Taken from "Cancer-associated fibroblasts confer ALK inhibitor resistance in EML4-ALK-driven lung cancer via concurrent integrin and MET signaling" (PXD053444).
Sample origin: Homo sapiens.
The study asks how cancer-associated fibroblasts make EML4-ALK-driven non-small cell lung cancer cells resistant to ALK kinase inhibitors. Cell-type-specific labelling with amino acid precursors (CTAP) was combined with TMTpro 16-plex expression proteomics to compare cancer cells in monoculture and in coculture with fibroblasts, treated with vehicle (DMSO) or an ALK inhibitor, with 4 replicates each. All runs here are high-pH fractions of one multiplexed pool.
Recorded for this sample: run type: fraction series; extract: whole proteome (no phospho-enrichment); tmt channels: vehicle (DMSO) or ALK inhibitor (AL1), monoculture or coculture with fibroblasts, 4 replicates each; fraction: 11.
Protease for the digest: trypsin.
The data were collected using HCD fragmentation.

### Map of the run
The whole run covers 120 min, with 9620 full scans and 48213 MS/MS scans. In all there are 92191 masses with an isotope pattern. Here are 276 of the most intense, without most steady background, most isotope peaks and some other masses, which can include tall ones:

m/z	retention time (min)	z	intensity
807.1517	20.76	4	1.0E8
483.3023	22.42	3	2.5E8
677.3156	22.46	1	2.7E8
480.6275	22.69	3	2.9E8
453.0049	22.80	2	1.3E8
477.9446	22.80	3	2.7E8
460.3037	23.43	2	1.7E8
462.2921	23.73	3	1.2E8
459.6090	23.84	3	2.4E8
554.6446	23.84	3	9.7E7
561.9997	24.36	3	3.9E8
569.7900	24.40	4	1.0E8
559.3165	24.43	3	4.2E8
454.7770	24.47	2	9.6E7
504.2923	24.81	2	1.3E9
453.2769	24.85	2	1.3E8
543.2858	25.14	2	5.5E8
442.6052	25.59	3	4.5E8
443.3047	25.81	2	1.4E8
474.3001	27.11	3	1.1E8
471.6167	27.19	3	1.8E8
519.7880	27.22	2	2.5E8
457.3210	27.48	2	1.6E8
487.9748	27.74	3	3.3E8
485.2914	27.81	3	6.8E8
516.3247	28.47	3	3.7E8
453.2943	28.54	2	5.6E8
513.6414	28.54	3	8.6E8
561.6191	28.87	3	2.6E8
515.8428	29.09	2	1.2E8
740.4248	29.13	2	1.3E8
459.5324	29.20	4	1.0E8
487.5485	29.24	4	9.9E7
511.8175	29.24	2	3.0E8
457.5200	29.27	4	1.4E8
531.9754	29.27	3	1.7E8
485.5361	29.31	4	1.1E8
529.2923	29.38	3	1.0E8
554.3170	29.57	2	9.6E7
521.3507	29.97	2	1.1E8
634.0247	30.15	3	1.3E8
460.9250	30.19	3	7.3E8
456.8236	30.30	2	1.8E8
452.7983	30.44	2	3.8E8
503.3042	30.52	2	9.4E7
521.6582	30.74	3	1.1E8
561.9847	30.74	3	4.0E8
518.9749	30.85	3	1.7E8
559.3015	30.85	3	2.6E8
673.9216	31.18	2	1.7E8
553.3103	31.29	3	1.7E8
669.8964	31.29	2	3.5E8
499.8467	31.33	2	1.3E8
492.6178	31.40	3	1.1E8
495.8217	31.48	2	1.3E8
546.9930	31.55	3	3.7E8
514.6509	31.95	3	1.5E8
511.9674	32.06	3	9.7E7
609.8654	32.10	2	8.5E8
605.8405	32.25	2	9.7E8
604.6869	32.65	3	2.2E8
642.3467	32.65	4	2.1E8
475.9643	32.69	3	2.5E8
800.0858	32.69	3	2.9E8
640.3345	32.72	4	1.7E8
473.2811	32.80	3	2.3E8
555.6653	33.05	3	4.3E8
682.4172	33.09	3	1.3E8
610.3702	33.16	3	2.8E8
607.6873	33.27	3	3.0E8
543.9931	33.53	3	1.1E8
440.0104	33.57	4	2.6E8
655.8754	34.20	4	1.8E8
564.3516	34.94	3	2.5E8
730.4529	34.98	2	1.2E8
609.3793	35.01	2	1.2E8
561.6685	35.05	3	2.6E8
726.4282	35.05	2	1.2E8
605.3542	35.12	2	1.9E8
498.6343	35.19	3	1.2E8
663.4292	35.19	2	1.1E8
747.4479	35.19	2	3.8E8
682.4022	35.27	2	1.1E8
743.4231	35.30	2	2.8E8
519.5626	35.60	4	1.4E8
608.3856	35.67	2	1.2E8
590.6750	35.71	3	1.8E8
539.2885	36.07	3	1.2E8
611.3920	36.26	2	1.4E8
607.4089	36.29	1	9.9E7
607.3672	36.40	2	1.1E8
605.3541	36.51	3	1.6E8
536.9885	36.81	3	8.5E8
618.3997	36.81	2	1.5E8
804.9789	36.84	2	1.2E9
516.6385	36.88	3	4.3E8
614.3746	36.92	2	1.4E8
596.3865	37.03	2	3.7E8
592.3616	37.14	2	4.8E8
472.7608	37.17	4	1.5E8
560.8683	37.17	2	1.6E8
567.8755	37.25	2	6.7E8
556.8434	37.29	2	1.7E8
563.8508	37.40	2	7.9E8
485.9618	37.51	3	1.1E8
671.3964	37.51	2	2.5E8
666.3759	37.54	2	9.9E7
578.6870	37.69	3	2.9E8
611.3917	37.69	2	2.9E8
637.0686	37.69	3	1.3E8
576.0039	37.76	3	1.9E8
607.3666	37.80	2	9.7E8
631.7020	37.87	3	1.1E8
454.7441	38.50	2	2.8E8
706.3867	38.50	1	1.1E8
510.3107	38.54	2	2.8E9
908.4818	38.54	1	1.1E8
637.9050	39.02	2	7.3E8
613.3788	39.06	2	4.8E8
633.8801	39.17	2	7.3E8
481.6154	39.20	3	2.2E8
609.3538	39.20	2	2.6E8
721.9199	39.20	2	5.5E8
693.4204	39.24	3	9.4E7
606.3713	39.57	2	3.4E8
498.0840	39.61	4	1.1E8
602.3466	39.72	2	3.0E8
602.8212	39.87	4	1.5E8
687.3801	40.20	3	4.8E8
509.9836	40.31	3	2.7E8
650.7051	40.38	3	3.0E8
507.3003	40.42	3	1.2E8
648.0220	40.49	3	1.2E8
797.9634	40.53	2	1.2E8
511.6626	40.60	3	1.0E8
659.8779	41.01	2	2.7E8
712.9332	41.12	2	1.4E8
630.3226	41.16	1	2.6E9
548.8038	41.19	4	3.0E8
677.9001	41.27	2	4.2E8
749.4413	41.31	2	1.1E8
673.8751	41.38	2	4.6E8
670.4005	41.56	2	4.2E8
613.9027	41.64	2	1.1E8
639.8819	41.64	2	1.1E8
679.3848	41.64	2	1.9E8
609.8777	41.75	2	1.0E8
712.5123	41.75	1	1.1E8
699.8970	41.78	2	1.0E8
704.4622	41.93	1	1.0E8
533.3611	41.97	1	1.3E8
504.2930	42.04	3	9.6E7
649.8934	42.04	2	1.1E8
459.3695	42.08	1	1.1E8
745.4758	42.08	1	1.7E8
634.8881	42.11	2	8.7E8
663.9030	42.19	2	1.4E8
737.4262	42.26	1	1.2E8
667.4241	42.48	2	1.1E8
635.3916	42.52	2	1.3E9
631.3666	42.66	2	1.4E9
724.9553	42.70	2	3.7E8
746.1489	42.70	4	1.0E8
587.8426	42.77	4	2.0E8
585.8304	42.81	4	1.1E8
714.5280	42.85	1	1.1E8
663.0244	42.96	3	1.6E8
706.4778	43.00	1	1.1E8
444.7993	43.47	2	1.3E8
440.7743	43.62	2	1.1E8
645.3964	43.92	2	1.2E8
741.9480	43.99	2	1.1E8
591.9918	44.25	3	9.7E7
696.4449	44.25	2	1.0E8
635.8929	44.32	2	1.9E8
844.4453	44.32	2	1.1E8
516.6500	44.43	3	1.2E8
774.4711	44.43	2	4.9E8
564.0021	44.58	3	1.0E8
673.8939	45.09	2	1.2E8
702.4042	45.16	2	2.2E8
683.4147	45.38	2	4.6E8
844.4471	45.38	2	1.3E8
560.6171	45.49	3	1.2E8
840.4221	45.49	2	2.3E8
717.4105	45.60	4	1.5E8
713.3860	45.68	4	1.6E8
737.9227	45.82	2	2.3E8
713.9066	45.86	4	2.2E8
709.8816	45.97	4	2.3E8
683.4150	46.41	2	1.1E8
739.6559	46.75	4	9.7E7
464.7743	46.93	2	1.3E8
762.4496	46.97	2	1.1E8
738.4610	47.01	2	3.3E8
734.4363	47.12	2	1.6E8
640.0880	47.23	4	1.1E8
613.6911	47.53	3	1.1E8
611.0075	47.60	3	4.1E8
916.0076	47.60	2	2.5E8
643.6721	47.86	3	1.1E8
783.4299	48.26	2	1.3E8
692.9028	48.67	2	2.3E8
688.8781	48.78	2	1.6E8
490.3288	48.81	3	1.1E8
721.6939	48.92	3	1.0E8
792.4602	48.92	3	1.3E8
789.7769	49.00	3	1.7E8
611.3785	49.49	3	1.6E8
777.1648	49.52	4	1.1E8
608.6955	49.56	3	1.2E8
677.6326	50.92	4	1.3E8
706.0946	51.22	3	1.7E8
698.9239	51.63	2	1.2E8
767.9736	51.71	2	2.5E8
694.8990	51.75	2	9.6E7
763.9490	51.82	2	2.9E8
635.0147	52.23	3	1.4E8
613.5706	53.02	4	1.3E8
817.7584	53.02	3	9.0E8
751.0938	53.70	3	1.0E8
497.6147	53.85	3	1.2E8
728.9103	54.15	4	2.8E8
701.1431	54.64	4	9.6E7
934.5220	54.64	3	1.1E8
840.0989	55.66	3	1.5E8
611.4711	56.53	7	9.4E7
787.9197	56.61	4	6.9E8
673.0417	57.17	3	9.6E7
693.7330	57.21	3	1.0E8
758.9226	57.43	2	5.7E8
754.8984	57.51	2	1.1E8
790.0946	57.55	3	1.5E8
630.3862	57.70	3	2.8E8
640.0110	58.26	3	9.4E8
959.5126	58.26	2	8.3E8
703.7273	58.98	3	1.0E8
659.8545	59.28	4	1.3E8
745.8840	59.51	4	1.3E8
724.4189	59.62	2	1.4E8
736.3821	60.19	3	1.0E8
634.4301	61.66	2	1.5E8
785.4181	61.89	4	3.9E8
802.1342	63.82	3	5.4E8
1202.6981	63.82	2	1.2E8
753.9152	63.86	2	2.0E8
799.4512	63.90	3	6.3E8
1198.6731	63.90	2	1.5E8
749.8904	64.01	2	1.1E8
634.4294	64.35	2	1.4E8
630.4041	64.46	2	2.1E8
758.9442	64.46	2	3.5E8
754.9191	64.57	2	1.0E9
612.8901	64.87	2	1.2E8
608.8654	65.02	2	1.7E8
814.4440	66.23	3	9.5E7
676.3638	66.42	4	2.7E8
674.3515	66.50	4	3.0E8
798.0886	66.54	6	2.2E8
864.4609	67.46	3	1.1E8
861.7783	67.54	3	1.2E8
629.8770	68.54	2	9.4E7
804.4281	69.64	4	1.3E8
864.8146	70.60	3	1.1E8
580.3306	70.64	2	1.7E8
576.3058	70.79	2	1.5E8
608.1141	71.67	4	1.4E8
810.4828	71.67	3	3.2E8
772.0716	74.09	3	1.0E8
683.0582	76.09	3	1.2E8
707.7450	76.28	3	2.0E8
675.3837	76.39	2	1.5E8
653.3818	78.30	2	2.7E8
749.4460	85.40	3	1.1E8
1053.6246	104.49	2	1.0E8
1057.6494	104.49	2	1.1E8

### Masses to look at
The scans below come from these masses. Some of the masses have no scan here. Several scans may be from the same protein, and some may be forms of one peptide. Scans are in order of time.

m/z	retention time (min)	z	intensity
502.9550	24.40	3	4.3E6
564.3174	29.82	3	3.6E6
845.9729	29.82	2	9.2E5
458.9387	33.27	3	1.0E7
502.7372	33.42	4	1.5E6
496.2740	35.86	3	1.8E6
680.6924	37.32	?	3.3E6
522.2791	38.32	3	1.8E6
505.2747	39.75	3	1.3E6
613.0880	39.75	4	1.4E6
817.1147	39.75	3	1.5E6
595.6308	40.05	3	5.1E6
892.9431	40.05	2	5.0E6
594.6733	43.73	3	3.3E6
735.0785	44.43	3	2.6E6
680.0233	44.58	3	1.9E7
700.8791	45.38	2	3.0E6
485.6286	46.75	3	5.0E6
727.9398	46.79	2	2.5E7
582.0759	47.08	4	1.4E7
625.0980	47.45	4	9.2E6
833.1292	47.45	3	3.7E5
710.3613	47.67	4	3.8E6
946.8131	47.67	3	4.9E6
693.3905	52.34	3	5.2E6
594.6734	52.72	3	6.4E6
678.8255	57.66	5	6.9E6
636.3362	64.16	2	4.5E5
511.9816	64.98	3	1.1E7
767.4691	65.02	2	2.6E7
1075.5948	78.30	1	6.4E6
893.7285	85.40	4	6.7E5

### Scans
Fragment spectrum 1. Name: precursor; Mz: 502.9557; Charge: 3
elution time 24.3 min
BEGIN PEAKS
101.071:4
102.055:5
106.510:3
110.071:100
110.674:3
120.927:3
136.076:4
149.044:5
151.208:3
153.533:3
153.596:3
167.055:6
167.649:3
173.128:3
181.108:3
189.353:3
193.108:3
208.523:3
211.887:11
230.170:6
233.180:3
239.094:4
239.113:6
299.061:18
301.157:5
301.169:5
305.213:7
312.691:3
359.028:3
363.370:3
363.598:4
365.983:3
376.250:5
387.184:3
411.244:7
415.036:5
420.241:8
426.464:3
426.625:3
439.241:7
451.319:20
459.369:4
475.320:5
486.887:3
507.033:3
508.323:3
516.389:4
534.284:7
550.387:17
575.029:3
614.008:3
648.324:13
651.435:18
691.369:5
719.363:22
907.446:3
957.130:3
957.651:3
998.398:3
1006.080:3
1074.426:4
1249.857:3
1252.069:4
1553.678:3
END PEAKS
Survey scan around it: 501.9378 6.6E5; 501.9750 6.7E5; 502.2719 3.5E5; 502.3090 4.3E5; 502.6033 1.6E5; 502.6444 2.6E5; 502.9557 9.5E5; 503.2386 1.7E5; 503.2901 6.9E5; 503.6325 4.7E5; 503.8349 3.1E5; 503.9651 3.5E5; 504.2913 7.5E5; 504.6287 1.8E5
Ions assigned:
110.071  H immonium
719.363  b4
451.319  y1
651.435  y3
550.387  y2
648.324  b3
420.241  b1
305.213  whole tag
534.284  b2
239.113  int HT
691.369  a4
Leading candidate: [+304.2071]-DNNAHTVK[+304.2071]
Confidence: very high
Protein: Exportin-6 (XPO6, Q96QU8)

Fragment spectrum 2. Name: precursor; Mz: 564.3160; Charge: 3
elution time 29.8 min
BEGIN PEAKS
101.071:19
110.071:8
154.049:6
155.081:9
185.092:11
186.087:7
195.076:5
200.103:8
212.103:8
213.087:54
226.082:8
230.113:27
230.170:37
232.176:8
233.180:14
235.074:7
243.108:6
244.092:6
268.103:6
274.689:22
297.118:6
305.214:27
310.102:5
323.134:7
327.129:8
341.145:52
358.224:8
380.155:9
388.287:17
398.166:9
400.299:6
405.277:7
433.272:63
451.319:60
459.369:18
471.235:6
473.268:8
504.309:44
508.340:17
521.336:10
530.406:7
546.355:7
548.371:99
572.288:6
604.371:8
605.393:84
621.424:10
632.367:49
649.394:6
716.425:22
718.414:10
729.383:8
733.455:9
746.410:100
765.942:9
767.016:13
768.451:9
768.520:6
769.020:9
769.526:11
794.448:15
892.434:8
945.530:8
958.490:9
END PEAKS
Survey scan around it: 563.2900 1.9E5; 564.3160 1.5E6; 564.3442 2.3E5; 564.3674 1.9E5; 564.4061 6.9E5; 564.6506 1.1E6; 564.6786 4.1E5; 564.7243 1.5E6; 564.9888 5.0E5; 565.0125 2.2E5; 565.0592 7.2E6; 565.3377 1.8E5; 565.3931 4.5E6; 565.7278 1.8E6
Ions assigned:
746.410  b4
548.371  y2
605.393  y3
433.272  b1
451.319  y1
213.087  int PD
341.145  int PDQ
632.367  b3
504.309  b2
305.214  whole tag
716.425  y4-NH3
274.689  y2 2+
101.071  Q immonium
185.092  int PD-CO
718.414  a4
733.455  y4
398.166  int PDQG
155.081  int GP
958.490  b6
212.103  int NP
200.103  int AQ
945.530  y6
473.268  y6 2+
604.371  a3
327.129  int NPD
729.383  b4-NH3
186.087  int QG
405.277  a1
244.092  int DQ
243.108  int QN
Leading candidate: [+304.2071]-QAQNPDQGPK[+304.2071]
Confidence: very high
Protein: Adaptin ear-binding coat-associated protein 2 (NECAP2, Q9NVZ3)

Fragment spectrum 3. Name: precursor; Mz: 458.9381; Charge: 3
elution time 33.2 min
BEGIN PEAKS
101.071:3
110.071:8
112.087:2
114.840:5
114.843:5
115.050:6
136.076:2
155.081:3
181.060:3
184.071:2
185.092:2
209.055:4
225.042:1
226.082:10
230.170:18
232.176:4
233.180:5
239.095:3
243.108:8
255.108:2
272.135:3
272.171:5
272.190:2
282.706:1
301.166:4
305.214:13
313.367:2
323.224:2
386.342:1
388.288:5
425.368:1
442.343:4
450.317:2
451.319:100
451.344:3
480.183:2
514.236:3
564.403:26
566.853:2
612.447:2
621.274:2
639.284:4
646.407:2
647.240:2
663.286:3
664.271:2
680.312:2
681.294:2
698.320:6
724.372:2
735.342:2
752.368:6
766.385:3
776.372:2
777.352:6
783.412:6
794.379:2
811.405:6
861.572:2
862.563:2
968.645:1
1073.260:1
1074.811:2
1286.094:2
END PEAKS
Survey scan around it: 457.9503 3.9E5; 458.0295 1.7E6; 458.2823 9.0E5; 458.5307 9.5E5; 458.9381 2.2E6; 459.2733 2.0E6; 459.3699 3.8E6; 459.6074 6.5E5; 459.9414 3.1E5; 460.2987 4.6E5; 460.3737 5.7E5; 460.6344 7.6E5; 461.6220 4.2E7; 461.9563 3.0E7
Ions assigned:
451.319  y1
564.403  y2
305.214  whole tag
226.082  b2-NH3
243.108  b2
811.405  b7
783.412  a7
698.320  b6
272.135  int DR
514.236  b4
101.071  Q immonium
861.572  y5
566.853  y7 2+
794.379  b7-NH3
112.087  R-NH3 immonium
681.294  b6-NH3
185.092  int PS
680.312  b6-H2O
282.706  y2 2+
Leading candidate: NQDRPSLLK[+304.2071]
Confidence: very high
Protein: Ceramide synthase 2 (CERS2, Q96G23)

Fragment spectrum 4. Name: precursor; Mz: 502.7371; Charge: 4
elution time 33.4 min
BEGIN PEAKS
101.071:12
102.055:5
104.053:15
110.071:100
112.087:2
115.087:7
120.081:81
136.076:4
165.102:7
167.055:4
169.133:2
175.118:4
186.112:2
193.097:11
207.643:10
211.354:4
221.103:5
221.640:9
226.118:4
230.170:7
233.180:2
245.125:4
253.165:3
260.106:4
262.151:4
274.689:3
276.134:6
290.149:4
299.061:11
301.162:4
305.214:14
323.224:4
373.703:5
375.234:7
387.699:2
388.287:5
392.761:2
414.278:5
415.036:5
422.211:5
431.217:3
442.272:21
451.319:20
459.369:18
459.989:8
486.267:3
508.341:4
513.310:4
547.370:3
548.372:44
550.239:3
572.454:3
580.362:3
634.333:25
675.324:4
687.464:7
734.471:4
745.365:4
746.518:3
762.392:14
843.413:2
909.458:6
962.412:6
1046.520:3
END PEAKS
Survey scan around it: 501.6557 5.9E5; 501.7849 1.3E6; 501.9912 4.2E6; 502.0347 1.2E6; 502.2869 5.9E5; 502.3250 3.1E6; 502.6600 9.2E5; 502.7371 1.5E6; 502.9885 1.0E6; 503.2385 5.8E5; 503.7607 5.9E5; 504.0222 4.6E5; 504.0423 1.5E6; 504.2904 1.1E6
Ions assigned:
110.071  H immonium
120.081  F immonium
634.333  y5
442.272  b1
104.053  M immonium
305.214  whole tag
762.392  y6
101.071  Q immonium
221.640  b1 2+
375.234  y3
276.134  int FQ
909.458  y7
962.412  b5
102.055  E immonium
414.278  a1
513.310  b2
745.365  y6-NH3
245.125  y2-NH3
262.151  y2
260.106  int QM
550.239  b6 2+
486.267  y4-NH3
1046.520  y8
112.087  R-NH3 immonium
Leading candidate: [+304.2071]-HAC[+57.0215]C[+57.0215]EHFQMQLRS
Confidence: very high
Protein: Cytochrome P450 1A1 (CYP1A1, P04798)

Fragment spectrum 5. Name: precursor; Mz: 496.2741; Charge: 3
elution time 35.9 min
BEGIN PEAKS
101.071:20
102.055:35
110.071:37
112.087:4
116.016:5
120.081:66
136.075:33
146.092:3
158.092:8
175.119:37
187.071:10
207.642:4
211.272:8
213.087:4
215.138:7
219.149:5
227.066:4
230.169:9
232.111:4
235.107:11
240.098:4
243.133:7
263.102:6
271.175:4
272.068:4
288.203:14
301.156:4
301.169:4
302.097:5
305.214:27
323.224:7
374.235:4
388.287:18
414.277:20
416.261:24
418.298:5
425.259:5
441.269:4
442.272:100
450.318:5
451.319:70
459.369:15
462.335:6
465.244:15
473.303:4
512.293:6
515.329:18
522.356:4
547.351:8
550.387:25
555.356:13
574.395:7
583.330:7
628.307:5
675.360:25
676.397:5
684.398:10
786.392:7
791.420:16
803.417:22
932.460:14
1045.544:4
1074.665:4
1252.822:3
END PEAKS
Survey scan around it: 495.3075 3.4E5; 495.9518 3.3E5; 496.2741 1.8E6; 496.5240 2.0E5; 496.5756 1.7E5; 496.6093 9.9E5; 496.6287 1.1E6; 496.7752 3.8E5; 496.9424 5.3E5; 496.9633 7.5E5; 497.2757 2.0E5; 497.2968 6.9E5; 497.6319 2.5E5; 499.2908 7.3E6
Ions assigned:
442.272  b1
175.119  y1
110.071  H immonium
102.055  E immonium
305.214  whole tag
675.360  y5
416.261  y3
803.417  y6
101.071  Q immonium
414.277  a1
515.329  y4
288.203  y2
932.460  y7
555.356  b2
684.398  b3
158.092  y1-NH3
786.392  y6-NH3
1045.544  y8
271.175  y2-NH3
112.087  R-NH3 immonium
Leading candidate: [+304.2071]-HLEQC[+57.0215]VQLR
Confidence: very high
Protein: Triple functional domain protein (TRIO, O75962)

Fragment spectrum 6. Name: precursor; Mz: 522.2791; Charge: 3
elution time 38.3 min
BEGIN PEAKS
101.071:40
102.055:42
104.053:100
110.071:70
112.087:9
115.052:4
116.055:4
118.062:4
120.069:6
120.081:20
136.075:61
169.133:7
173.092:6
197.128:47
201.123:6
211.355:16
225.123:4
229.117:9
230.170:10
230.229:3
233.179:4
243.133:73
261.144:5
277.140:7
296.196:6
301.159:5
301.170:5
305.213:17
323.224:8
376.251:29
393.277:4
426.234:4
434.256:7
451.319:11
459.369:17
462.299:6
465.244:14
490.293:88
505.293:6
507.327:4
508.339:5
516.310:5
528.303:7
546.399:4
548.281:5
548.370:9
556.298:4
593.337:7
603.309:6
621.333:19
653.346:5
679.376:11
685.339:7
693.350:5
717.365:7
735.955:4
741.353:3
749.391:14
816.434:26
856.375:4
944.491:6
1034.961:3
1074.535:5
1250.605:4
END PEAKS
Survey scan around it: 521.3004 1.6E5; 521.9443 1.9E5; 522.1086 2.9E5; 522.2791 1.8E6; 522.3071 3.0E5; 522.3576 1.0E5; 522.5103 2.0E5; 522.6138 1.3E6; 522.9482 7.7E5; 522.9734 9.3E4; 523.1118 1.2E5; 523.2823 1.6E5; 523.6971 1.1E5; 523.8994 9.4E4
Ions assigned:
104.053  M immonium
490.293  b2
243.133  y2-H2O
110.071  H immonium
136.075  Y immonium
102.055  E immonium
101.071  Q immonium
376.251  b1
816.434  y6
621.333  b3
305.213  whole tag
749.391  b4
679.376  y5
229.117  int VE
112.087  R-NH3 immonium
593.337  a3
717.365  b9 2+
201.123  int VE-CO
462.299  a2
603.309  b7 2+
944.491  y7
261.144  y2
548.281  int RYVE
556.298  int HRYV
Leading candidate: [+304.2071]-ANMQHRYVEL
Confidence: very high
Protein: Heterogeneous nuclear ribonucleoprotein H (HNRNPH1, P31943) (or a close relative)

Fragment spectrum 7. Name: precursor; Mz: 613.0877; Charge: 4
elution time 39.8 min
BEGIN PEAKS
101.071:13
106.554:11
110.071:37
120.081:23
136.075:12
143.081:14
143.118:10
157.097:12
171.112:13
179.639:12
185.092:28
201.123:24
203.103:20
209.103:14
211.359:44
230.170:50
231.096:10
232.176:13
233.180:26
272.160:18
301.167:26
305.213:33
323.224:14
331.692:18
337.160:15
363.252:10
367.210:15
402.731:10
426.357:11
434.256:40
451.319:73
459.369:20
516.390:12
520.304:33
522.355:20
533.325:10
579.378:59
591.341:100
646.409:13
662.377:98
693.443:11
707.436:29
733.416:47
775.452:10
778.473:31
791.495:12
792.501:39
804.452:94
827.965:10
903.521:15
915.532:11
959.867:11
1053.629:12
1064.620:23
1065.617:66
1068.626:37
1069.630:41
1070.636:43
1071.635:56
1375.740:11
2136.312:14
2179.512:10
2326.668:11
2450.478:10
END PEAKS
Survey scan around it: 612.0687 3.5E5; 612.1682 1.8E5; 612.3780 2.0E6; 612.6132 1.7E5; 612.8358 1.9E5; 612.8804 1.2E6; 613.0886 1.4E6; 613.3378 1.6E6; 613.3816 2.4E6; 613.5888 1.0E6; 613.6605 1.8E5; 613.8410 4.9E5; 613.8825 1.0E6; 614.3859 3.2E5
Ions assigned:
591.341  b4
662.377  b5
804.452  b7
451.319  y1
579.378  y3
733.416  b6
110.071  H immonium
305.213  whole tag
520.304  b3
778.473  y5
707.436  y4
522.355  y2
272.160  int AVT
903.521  b8
337.160  int AQH
101.071  Q immonium
915.532  y6
Leading candidate: [+304.2071]-SGAAAAAVTTETAQHAQGAK[+304.2071]
Confidence: very high
Protein: Ferrochelatase, mitochondrial (FECH, P22830)

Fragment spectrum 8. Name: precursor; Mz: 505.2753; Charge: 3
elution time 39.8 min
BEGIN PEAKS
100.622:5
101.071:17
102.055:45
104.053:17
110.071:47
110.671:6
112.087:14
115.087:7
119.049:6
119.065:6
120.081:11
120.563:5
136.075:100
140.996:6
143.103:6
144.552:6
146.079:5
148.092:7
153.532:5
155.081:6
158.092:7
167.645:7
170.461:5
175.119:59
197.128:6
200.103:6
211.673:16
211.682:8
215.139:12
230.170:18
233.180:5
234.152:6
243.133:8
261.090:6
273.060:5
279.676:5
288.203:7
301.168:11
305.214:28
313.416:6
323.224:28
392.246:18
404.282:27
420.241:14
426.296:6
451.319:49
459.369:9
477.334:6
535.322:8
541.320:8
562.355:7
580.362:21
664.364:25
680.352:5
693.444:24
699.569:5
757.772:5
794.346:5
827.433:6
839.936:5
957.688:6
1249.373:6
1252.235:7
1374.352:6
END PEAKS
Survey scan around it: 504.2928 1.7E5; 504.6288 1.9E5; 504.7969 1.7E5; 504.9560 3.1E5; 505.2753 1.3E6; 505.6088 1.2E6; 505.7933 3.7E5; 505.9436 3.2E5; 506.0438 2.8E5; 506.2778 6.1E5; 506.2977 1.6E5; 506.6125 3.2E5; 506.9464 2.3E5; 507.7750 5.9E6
Ions assigned:
136.075  Y immonium
175.119  y1
102.055  E immonium
305.214  whole tag
404.282  b1
664.364  b3
104.053  M immonium
112.087  R-NH3 immonium
541.320  y4-NH3
535.322  b2
288.203  y2
158.092  y1-NH3
827.433  b4
279.676  y4 2+
Leading candidate: [+304.2071]-VMEYENRIR
Confidence: very high
Protein: Calcium uptake protein 1, mitochondrial (MICU1, Q9BPX6)

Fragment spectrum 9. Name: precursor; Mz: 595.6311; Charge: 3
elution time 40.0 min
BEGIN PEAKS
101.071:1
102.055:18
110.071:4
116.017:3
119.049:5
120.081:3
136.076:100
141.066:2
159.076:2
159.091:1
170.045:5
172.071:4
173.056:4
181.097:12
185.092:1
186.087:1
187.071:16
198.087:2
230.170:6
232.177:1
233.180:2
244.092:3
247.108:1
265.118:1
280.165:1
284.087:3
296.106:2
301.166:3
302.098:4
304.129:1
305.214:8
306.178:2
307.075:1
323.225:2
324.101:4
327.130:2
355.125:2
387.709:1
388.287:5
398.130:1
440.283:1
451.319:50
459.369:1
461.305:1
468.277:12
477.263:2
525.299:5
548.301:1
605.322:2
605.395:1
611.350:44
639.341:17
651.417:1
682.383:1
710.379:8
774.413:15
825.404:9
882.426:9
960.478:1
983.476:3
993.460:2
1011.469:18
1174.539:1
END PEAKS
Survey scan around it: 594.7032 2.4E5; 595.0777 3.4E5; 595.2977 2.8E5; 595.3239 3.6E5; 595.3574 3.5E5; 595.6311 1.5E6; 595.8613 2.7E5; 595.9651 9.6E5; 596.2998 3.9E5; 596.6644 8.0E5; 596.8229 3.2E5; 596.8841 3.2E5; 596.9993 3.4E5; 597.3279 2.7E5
Ions assigned:
136.076  Y immonium
451.319  y1
611.350  y2
102.055  E immonium
1011.469  b7
639.341  b3
187.071  int AD
774.413  y3
468.277  b1
825.404  b5
882.426  b6
710.379  b4
305.214  whole tag
525.299  b2
302.098  int DGE
324.101  int YC[+57.0215]
172.071  int GN
173.056  int DG
284.087  int DGE-H2O
244.092  int ADG
983.476  a7
993.460  b7-H2O
306.178  y2 2+
159.076  int AD-CO
296.106  int YC[+57.0215]-CO
682.383  a4
960.478  y5
1174.539  b8
440.283  a1
387.709  y3 2+
186.087  int NA
Leading candidate: [+304.2071]-YGNADGEYC[+57.0215]K[+304.2071]
Confidence: very high
Protein: 72 kDa type IV collagenase (MMP2, P08253)

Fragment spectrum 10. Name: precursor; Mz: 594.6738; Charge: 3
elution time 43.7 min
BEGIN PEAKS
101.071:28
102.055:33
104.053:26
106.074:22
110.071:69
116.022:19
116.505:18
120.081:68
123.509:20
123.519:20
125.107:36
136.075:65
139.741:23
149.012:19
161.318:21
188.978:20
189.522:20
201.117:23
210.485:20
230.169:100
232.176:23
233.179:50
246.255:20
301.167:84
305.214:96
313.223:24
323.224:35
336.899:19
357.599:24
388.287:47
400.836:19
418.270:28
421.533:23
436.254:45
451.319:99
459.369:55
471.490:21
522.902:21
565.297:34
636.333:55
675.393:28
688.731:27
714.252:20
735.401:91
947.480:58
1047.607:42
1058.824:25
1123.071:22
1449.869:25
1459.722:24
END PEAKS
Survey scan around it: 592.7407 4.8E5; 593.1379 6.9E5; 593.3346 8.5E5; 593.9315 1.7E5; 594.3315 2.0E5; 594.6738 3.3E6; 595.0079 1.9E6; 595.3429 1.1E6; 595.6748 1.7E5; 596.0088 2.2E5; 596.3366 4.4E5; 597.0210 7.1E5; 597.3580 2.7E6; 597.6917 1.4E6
Ions assigned:
451.319  y1
305.214  whole tag
735.401  b4
947.480  b6
636.333  b3
436.254  b1
1047.607  y6
565.297  b2
102.055  E immonium
418.270  y4 2+
104.053  M immonium
Leading candidate: [+304.2071]-MEAVPDVERK[+304.2071]
Confidence: very high
Protein: (E3-independent) E2 ubiquitin-conjugating enzyme (UBE2O, Q9C0C9)

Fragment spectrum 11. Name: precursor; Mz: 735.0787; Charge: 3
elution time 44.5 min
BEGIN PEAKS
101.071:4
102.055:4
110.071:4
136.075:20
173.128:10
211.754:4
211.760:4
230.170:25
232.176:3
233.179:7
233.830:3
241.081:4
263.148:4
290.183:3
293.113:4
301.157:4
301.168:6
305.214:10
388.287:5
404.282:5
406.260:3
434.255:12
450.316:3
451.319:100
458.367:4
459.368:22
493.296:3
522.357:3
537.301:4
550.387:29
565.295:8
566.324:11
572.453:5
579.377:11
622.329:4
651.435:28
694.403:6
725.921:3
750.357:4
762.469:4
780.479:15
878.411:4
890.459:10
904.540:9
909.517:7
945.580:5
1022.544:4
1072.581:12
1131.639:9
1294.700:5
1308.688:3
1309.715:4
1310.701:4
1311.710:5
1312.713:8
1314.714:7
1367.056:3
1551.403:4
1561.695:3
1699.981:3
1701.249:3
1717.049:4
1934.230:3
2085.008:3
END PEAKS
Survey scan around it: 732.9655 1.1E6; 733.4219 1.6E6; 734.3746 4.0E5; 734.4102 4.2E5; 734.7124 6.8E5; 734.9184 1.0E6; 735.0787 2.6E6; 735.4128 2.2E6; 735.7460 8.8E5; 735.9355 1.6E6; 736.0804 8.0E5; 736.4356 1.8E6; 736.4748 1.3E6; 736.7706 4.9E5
Ions assigned:
451.319  y1
550.387  y2
651.435  y3
136.075  Y immonium
780.479  y4
1072.581  y6
566.324  b8 2+
305.214  whole tag
1131.639  b8
909.517  y5
1294.700  b9
404.282  b1
945.580  b6
102.055  E immonium
293.113  int YE
762.469  y4-H2O
101.071  Q immonium
Leading candidate: [+304.2071]-VRQASVADYEETVK[+304.2071]
Confidence: very high
Protein: Alpha-aminoadipic semialdehyde dehydrogenase (ALDH7A1, P49419)

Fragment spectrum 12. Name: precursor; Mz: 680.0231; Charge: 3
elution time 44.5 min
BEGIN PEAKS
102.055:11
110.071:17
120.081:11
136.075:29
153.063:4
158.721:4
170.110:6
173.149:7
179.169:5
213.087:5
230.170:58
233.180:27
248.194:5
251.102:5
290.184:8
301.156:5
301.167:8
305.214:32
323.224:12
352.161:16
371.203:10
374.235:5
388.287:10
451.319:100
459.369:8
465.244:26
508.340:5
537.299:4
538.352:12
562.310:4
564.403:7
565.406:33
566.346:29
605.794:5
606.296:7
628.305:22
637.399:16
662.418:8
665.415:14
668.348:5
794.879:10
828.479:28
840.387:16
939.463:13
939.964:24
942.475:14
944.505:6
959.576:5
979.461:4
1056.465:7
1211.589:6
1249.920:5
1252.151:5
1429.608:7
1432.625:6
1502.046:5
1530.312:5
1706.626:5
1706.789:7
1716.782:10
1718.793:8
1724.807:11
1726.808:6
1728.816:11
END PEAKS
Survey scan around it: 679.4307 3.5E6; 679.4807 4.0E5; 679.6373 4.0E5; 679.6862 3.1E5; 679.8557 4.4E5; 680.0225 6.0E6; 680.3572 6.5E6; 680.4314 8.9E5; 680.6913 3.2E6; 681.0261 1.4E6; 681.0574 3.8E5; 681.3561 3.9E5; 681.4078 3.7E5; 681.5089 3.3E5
Ions assigned:
451.319  y1
305.214  whole tag
566.346  y2
136.075  Y immonium
828.479  y4
465.244  b1
628.305  b2
840.387  b4
665.415  y3
371.203  int DRV
606.296  b7 2+ isotope
605.794  b7 2+
979.461  b5-NH3
Leading candidate: [+304.2071]-C[+57.0215]YPDRVDYVDK[+304.2071]
Confidence: very high
Protein: Vacuolar protein sorting-associated protein 35 (VPS35, Q96QK1)

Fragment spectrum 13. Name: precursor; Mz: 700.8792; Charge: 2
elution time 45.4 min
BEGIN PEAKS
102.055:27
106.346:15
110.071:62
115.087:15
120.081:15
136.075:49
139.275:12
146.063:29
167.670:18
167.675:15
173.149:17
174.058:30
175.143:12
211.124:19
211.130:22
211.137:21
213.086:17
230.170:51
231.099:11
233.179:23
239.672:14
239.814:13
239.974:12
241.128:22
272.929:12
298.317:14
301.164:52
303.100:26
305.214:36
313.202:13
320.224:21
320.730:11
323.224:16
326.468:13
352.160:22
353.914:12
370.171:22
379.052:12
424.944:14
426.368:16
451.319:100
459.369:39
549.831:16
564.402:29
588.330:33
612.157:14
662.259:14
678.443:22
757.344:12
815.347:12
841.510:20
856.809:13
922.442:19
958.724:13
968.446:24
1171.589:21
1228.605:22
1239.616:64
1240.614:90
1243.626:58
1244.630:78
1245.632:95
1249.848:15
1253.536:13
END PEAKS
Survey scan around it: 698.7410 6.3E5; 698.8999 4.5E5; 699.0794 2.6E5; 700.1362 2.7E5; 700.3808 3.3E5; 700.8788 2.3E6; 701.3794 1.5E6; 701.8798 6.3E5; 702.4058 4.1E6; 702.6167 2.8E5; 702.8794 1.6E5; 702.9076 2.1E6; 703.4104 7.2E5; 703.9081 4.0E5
Ions assigned:
451.319  y1
136.075  Y immonium
305.214  whole tag
174.058  b1
146.063  a1
564.402  y2
102.055  E immonium
303.100  b2
678.443  y3
841.510  y4
549.831  y6 2+
Leading candidate: [+42.0106]-METRYNLK[+304.2071]
Confidence: very high
Protein: Ubiquitin-conjugating enzyme E2 J1 (UBE2J1, Q9Y385)

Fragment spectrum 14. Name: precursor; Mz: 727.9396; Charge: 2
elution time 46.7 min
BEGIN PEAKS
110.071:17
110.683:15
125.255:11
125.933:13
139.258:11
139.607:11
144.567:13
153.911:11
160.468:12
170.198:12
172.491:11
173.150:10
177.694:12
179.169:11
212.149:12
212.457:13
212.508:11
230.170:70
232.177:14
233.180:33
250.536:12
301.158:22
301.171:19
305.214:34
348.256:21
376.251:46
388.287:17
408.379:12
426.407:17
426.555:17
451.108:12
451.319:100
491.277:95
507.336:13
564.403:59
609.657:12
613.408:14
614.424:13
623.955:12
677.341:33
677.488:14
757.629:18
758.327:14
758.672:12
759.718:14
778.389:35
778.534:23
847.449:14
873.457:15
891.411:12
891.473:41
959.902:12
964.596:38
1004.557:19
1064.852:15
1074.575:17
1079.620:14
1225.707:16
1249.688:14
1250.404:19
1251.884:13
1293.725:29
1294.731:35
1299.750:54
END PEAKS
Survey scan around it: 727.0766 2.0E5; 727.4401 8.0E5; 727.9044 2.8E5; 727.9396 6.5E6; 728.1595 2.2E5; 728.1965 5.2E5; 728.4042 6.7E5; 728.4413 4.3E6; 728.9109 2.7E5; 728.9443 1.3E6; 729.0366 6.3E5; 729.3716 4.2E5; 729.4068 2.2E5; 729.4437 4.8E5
Ions assigned:
451.319  y1
491.277  b2
564.403  y2
376.251  b1
891.473  b6
964.596  y6
778.389  b5
305.214  whole tag
677.341  b4
778.534  y4
348.256  a1
1004.557  b7
873.457  b6-H2O
677.488  y3
1079.620  y7
Leading candidate: [+304.2071]-ADGETILK[+304.2071]
Confidence: very high
Protein: Spermine synthase (SMS, P52788)

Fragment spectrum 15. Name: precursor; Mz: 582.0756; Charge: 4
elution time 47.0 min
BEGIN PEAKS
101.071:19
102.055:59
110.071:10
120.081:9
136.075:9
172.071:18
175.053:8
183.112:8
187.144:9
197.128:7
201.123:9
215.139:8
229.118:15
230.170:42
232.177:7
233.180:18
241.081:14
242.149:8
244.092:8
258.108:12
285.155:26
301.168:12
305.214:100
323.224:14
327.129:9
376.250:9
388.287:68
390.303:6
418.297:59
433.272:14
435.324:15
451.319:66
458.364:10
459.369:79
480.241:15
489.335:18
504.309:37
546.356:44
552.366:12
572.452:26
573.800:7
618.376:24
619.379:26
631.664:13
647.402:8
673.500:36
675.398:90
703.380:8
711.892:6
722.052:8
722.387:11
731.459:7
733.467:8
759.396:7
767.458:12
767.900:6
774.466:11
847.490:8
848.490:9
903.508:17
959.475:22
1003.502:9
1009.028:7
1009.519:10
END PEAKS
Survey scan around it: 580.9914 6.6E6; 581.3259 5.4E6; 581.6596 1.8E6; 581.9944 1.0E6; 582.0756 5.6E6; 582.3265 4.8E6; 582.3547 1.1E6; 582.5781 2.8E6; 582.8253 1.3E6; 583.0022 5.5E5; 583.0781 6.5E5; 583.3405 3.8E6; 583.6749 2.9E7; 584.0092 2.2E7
Ions assigned:
305.214  whole tag
675.398  b3
451.319  y1
418.297  b1
102.055  E immonium
546.356  b2
101.071  Q immonium
903.508  b5
774.466  b4
647.402  a3
703.380  y8-NH3 2+
390.303  a1
711.892  y8 2+
767.900  y9-NH3 2+
Leading candidate: [+304.2071]-LQEVEC[+57.0215]EEQRLRK[+304.2071]
Confidence: very high
Protein: Sorting nexin-1 (SNX1, Q13596)

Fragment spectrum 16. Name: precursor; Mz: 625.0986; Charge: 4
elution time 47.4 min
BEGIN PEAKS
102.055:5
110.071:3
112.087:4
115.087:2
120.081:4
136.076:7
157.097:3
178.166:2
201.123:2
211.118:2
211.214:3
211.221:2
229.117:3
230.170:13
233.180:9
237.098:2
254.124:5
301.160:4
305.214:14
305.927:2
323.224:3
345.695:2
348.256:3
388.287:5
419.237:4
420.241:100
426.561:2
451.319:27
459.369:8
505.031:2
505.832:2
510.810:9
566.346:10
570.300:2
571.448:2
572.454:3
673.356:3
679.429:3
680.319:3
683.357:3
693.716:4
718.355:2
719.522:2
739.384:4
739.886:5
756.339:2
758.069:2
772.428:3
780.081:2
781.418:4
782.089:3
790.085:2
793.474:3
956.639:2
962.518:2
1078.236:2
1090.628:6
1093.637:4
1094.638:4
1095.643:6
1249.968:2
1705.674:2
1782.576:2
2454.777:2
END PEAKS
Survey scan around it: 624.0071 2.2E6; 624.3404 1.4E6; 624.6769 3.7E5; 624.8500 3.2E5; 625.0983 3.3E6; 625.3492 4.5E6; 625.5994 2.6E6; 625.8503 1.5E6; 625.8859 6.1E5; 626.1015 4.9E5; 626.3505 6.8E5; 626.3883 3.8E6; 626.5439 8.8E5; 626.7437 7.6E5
Ions assigned:
420.241  b1
451.319  y1
305.214  whole tag
566.346  y2
510.810  y6 2+
739.886  b10 2+ isotope
102.055  E immonium
739.384  b10 2+
112.087  R-NH3 immonium
229.117  int EV
679.429  y3
793.474  y4
673.356  b3-NH3
772.428  b4-NH3
201.123  int VT
345.695  b3 2+
Leading candidate: [+304.2071]-DNRVVTMEVEARNLDK[+304.2071]
Confidence: high
Protein: Copine-1 (CPNE1, Q99829)

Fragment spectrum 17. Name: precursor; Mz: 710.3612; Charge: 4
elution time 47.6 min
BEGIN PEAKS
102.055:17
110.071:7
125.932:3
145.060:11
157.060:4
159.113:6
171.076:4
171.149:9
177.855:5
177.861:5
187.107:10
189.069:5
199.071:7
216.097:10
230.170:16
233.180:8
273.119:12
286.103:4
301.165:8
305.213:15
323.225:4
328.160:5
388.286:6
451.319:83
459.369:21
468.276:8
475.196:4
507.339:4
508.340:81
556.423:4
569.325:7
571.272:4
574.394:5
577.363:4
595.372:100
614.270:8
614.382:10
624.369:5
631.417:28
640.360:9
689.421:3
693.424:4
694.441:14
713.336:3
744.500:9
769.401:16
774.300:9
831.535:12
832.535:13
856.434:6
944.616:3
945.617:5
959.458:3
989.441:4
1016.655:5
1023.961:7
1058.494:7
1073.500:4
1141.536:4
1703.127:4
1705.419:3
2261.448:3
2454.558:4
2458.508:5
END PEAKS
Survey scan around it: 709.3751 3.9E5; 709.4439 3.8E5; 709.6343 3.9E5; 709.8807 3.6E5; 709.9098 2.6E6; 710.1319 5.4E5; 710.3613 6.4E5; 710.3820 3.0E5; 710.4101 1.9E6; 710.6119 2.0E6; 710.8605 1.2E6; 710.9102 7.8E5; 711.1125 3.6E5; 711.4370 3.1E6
Ions assigned:
595.372  y3
451.319  y1
508.340  y2
102.055  E immonium
769.401  b4
305.213  whole tag
694.441  y4
145.060  int SG
187.107  int VS
640.360  b3
614.270  int PRC[+57.0215]AE
468.276  b1
569.325  b2
1058.494  b7
856.434  b5
159.113  int VS-CO
577.363  y3-H2O
1141.536  b8-H2O
713.336  int PRC[+57.0215]AEV
Leading candidate: [+304.2071]-YTAESSDTLC[+57.0215]PRC[+57.0215]AEVVSGK[+304.2071]
Confidence: very high
Protein: Isoleucine--tRNA ligase, mitochondrial (IARS2, Q9NSE4)

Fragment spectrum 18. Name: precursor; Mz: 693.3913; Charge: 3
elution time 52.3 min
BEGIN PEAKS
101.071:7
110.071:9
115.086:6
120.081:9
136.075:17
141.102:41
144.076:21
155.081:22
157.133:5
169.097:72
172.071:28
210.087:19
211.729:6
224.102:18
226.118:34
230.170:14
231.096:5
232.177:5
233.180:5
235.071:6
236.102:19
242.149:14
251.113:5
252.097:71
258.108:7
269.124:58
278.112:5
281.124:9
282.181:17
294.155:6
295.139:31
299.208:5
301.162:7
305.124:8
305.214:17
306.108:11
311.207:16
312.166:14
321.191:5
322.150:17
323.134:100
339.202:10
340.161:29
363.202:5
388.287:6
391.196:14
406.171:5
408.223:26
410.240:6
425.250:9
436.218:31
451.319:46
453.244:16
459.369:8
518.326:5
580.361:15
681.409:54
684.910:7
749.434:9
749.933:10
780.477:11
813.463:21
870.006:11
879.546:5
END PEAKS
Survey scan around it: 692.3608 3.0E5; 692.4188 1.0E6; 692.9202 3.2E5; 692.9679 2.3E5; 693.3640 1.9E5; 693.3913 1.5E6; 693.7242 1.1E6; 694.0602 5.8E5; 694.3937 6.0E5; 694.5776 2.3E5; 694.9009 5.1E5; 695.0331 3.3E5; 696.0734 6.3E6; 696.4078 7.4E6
Ions assigned:
323.134  b4-NH3
169.097  int PA
252.097  b3-NH3
269.124  b3
681.409  y3
451.319  y1
141.102  int PA-CO
226.118  int GPA
436.218  b5-NH3
340.161  b4
172.071  b2
155.081  int GP
144.076  a2
813.463  y11 2+
305.214  whole tag
282.181  int PAL
136.075  Y immonium
322.150  b4-H2O
453.244  b5
580.361  y2
312.166  a4
242.149  int LQ
780.477  y4
870.006  y12 2+
749.933  y10 2+ isotope
339.202  int GPAL
425.250  a5
749.434  y10 2+
101.071  Q immonium
684.910  y9 2+
258.108  int QE
410.240  int PALQ
251.113  b3-H2O
879.546  y5
518.326  y6 2+
231.096  int TE
Leading candidate: NGPALQEAYVRVVTEK[+304.2071]
Confidence: very high
Protein: Drebrin-like protein (DBNL, Q9UJU6)

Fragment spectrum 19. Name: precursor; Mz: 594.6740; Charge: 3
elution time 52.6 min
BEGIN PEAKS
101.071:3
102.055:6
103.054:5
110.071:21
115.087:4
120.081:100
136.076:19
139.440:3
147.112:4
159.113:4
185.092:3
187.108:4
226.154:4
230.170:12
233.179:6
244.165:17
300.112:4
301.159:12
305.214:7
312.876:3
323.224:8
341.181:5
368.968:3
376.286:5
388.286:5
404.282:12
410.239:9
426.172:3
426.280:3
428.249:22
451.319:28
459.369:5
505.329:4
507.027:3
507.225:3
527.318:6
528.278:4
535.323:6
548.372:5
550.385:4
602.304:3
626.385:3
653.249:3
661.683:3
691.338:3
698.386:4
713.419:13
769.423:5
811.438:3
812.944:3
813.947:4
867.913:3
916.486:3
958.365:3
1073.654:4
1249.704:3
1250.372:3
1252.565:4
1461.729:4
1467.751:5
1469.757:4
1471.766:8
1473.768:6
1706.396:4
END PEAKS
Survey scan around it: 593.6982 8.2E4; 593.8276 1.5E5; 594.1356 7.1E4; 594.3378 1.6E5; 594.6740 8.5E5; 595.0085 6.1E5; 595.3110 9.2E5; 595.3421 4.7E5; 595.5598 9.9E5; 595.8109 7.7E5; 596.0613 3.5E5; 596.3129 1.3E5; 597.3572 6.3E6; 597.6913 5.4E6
Ions assigned:
120.081  F immonium
451.319  y1
136.076  Y immonium
404.282  b1
305.214  whole tag
535.323  b2
376.286  a1
769.423  b4
698.386  b3
550.385  y2
916.486  b5
Leading candidate: [+304.2071]-VMYAFC[+57.0215]RVK[+304.2071]
Confidence: very high
Protein: Drebrin-like protein (DBNL, Q9UJU6)

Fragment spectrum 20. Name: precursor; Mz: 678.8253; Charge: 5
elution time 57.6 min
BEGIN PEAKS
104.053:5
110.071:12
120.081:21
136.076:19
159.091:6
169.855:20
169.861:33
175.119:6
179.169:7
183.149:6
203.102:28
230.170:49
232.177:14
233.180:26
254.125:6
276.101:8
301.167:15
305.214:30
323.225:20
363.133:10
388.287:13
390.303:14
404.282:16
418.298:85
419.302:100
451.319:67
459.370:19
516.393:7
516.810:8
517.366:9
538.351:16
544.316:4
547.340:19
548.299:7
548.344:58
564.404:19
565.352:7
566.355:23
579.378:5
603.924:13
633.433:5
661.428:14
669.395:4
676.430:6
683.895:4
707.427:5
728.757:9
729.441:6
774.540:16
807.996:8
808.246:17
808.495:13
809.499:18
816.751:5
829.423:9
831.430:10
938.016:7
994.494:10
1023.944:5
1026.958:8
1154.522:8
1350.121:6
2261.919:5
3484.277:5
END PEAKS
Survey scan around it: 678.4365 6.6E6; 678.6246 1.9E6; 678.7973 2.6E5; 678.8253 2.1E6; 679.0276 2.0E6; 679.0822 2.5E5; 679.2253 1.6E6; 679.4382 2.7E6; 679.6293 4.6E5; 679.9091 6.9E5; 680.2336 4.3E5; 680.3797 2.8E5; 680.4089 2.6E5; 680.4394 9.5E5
Ions assigned:
451.319  y1
305.214  whole tag
564.404  y2
774.540  y4
404.282  b1
603.924  y5 2+
517.366  b2
516.810  b7 2+
729.441  b12 2+
Leading candidate: [+304.2071]-VISSANRAVVGVVAGGGRIDK[+304.2071]PILK[+304.2071] picked at isotope +1
Confidence: high
Protein: Large ribosomal subunit protein uL2 (RPL8, P62917)

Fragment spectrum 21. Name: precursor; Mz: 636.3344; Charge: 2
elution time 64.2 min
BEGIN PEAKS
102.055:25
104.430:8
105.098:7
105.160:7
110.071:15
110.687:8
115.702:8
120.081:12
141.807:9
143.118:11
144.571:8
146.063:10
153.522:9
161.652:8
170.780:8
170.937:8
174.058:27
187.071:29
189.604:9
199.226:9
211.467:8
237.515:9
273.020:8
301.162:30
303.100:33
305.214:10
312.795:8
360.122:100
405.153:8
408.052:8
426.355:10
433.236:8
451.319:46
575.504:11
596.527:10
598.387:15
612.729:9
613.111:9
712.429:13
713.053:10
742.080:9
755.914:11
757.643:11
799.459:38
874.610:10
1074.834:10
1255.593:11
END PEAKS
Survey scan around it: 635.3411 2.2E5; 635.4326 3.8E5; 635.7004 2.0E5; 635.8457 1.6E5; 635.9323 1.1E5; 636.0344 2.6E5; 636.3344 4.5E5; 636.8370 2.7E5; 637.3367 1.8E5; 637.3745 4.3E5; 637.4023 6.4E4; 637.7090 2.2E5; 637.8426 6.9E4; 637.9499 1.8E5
Ions assigned:
360.122  b3
451.319  y1
799.459  y4
303.100  b2
187.071  int EG
174.058  b1
102.055  E immonium
598.387  y2
712.429  y3
120.081  F immonium
305.214  whole tag
146.063  a1
Leading candidate: [+42.0106]-MEGISNFK[+304.2071]
Confidence: very high
Protein: Lymphokine-activated killer T-cell-originated protein kinase (PBK, Q96KB5)

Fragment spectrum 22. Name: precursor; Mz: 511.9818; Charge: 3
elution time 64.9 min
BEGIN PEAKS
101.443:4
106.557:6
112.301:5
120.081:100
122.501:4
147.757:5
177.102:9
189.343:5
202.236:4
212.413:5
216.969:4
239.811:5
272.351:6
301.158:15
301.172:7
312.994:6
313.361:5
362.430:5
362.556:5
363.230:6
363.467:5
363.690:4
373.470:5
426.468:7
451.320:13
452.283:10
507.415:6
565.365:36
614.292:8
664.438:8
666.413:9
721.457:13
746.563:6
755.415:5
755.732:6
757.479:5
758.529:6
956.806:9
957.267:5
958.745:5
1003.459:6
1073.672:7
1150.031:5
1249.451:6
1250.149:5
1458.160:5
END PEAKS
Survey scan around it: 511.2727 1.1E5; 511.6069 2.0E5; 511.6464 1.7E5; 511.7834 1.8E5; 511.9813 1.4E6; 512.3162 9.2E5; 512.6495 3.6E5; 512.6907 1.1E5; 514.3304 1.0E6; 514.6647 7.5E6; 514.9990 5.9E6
Ions assigned:
120.081  F immonium
565.365  b2
721.457  b4
451.320  y1
452.283  b1
666.413  y3
664.438  b3
Leading candidate: [+304.2071]-FLVGFTNK[+304.2071]
Confidence: very high
Protein: Translocon-associated protein subunit alpha (SSR1, P43307)

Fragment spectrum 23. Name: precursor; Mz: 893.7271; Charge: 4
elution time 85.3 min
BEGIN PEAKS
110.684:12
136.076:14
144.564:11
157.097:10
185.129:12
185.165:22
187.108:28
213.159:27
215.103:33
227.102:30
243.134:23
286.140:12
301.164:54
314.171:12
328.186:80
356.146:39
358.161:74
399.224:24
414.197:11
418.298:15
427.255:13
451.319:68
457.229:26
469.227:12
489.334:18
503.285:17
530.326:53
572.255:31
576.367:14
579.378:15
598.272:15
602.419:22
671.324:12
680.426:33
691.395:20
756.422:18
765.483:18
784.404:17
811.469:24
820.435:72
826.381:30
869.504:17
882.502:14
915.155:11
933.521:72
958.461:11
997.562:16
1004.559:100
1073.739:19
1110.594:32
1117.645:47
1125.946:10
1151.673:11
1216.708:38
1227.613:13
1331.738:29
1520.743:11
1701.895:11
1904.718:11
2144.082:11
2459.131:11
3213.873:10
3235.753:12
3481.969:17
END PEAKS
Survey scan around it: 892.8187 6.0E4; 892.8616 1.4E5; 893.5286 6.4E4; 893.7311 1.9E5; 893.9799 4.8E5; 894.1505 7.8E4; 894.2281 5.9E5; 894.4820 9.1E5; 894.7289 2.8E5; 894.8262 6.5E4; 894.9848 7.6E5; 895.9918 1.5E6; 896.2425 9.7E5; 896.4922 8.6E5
Ions assigned:
451.319  y1
530.326  b3
680.426  y3
1110.594  y7
811.469  y4
756.422  b5
869.504  b6
997.562  b7
579.378  y2
882.502  y5
Leading candidate: [+304.2071]-GPAPELQGVEVALAPEELELDPMAMTQK[+304.2071]
Confidence: high
Protein: Splicing factor 3B subunit 2 (SF3B2, Q13435)

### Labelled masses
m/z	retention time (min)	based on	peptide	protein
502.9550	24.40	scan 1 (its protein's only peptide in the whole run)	[+304.2071]-DNNAHTVK[+304.2071]	XPO6 (rests on one peptide)
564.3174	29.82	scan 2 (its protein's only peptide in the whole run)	[+304.2071]-QAQNPDQGPK[+304.2071]	NECAP2 (rests on one peptide)
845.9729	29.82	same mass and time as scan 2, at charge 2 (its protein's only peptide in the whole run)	[+304.2071]-QAQNPDQGPK[+304.2071]	NECAP2 (rests on one peptide)
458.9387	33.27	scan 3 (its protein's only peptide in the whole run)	NQDRPSLLK[+304.2071]	CERS2 (rests on one peptide)
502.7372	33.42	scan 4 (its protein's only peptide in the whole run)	[+304.2071]-HAC[+57.0215]C[+57.0215]EHFQMQLRS	CYP1A1 (rests on one peptide)
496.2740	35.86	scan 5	[+304.2071]-HLEQC[+57.0215]VQLR	TRIO
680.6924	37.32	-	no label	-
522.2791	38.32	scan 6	[+304.2071]-ANMQHRYVEL	HNRNPH1 (or a close relative)
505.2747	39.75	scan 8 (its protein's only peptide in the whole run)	[+304.2071]-VMEYENRIR	MICU1 (rests on one peptide)
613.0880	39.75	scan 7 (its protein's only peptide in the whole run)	[+304.2071]-SGAAAAAVTTETAQHAQGAK[+304.2071]	FECH (rests on one peptide)
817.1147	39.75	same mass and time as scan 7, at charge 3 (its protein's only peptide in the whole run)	[+304.2071]-SGAAAAAVTTETAQHAQGAK[+304.2071]	FECH (rests on one peptide)
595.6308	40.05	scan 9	[+304.2071]-YGNADGEYC[+57.0215]K[+304.2071]	MMP2
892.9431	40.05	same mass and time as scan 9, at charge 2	[+304.2071]-YGNADGEYC[+57.0215]K[+304.2071]	MMP2
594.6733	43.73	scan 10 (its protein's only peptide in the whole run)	[+304.2071]-MEAVPDVERK[+304.2071]	UBE2O (rests on one peptide)
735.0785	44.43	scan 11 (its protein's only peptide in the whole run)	[+304.2071]-VRQASVADYEETVK[+304.2071]	ALDH7A1 (rests on one peptide)
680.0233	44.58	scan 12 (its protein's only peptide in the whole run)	[+304.2071]-C[+57.0215]YPDRVDYVDK[+304.2071]	VPS35 (rests on one peptide)
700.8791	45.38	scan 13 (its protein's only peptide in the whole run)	[+42.0106]-METRYNLK[+304.2071]	UBE2J1 (rests on one peptide)
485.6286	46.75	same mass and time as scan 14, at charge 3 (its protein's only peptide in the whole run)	[+304.2071]-ADGETILK[+304.2071]	SMS (rests on one peptide)
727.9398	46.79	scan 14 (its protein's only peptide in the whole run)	[+304.2071]-ADGETILK[+304.2071]	SMS (rests on one peptide)
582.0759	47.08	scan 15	[+304.2071]-LQEVEC[+57.0215]EEQRLRK[+304.2071]	SNX1
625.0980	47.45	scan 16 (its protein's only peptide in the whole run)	[+304.2071]-DNRVVTMEVEARNLDK[+304.2071]	CPNE1 (rests on one peptide)
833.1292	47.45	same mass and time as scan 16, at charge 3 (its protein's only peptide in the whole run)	[+304.2071]-DNRVVTMEVEARNLDK[+304.2071]	CPNE1 (rests on one peptide)
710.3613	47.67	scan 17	[+304.2071]-YTAESSDTLC[+57.0215]PRC[+57.0215]AEVVSGK[+304.2071]	IARS2
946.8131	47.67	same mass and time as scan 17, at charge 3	[+304.2071]-YTAESSDTLC[+57.0215]PRC[+57.0215]AEVVSGK[+304.2071]	IARS2
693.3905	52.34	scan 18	NGPALQEAYVRVVTEK[+304.2071]	DBNL
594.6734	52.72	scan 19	[+304.2071]-VMYAFC[+57.0215]RVK[+304.2071]	DBNL
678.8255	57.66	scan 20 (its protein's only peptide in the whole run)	[+304.2071]-VISSANRAVVGVVAGGGRIDK[+304.2071]PILK[+304.2071] picked at isotope +1	RPL8 (rests on one peptide)
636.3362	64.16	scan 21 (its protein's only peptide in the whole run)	[+42.0106]-MEGISNFK[+304.2071]	PBK (rests on one peptide)
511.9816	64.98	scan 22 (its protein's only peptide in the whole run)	[+304.2071]-FLVGFTNK[+304.2071]	SSR1 (rests on one peptide)
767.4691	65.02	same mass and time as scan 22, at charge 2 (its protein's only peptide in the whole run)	[+304.2071]-FLVGFTNK[+304.2071]	SSR1 (rests on one peptide)
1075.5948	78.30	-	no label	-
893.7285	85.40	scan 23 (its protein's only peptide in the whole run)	[+304.2071]-GPAPELQGVEVALAPEELELDPMAMTQK[+304.2071]	SF3B2 (rests on one peptide)

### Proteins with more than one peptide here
- Scans 18 and 19: 2 peptides of Drebrin-like protein (DBNL, Q9UJU6). These scans cover residues 8-23 and 62-70 of its 430 residues.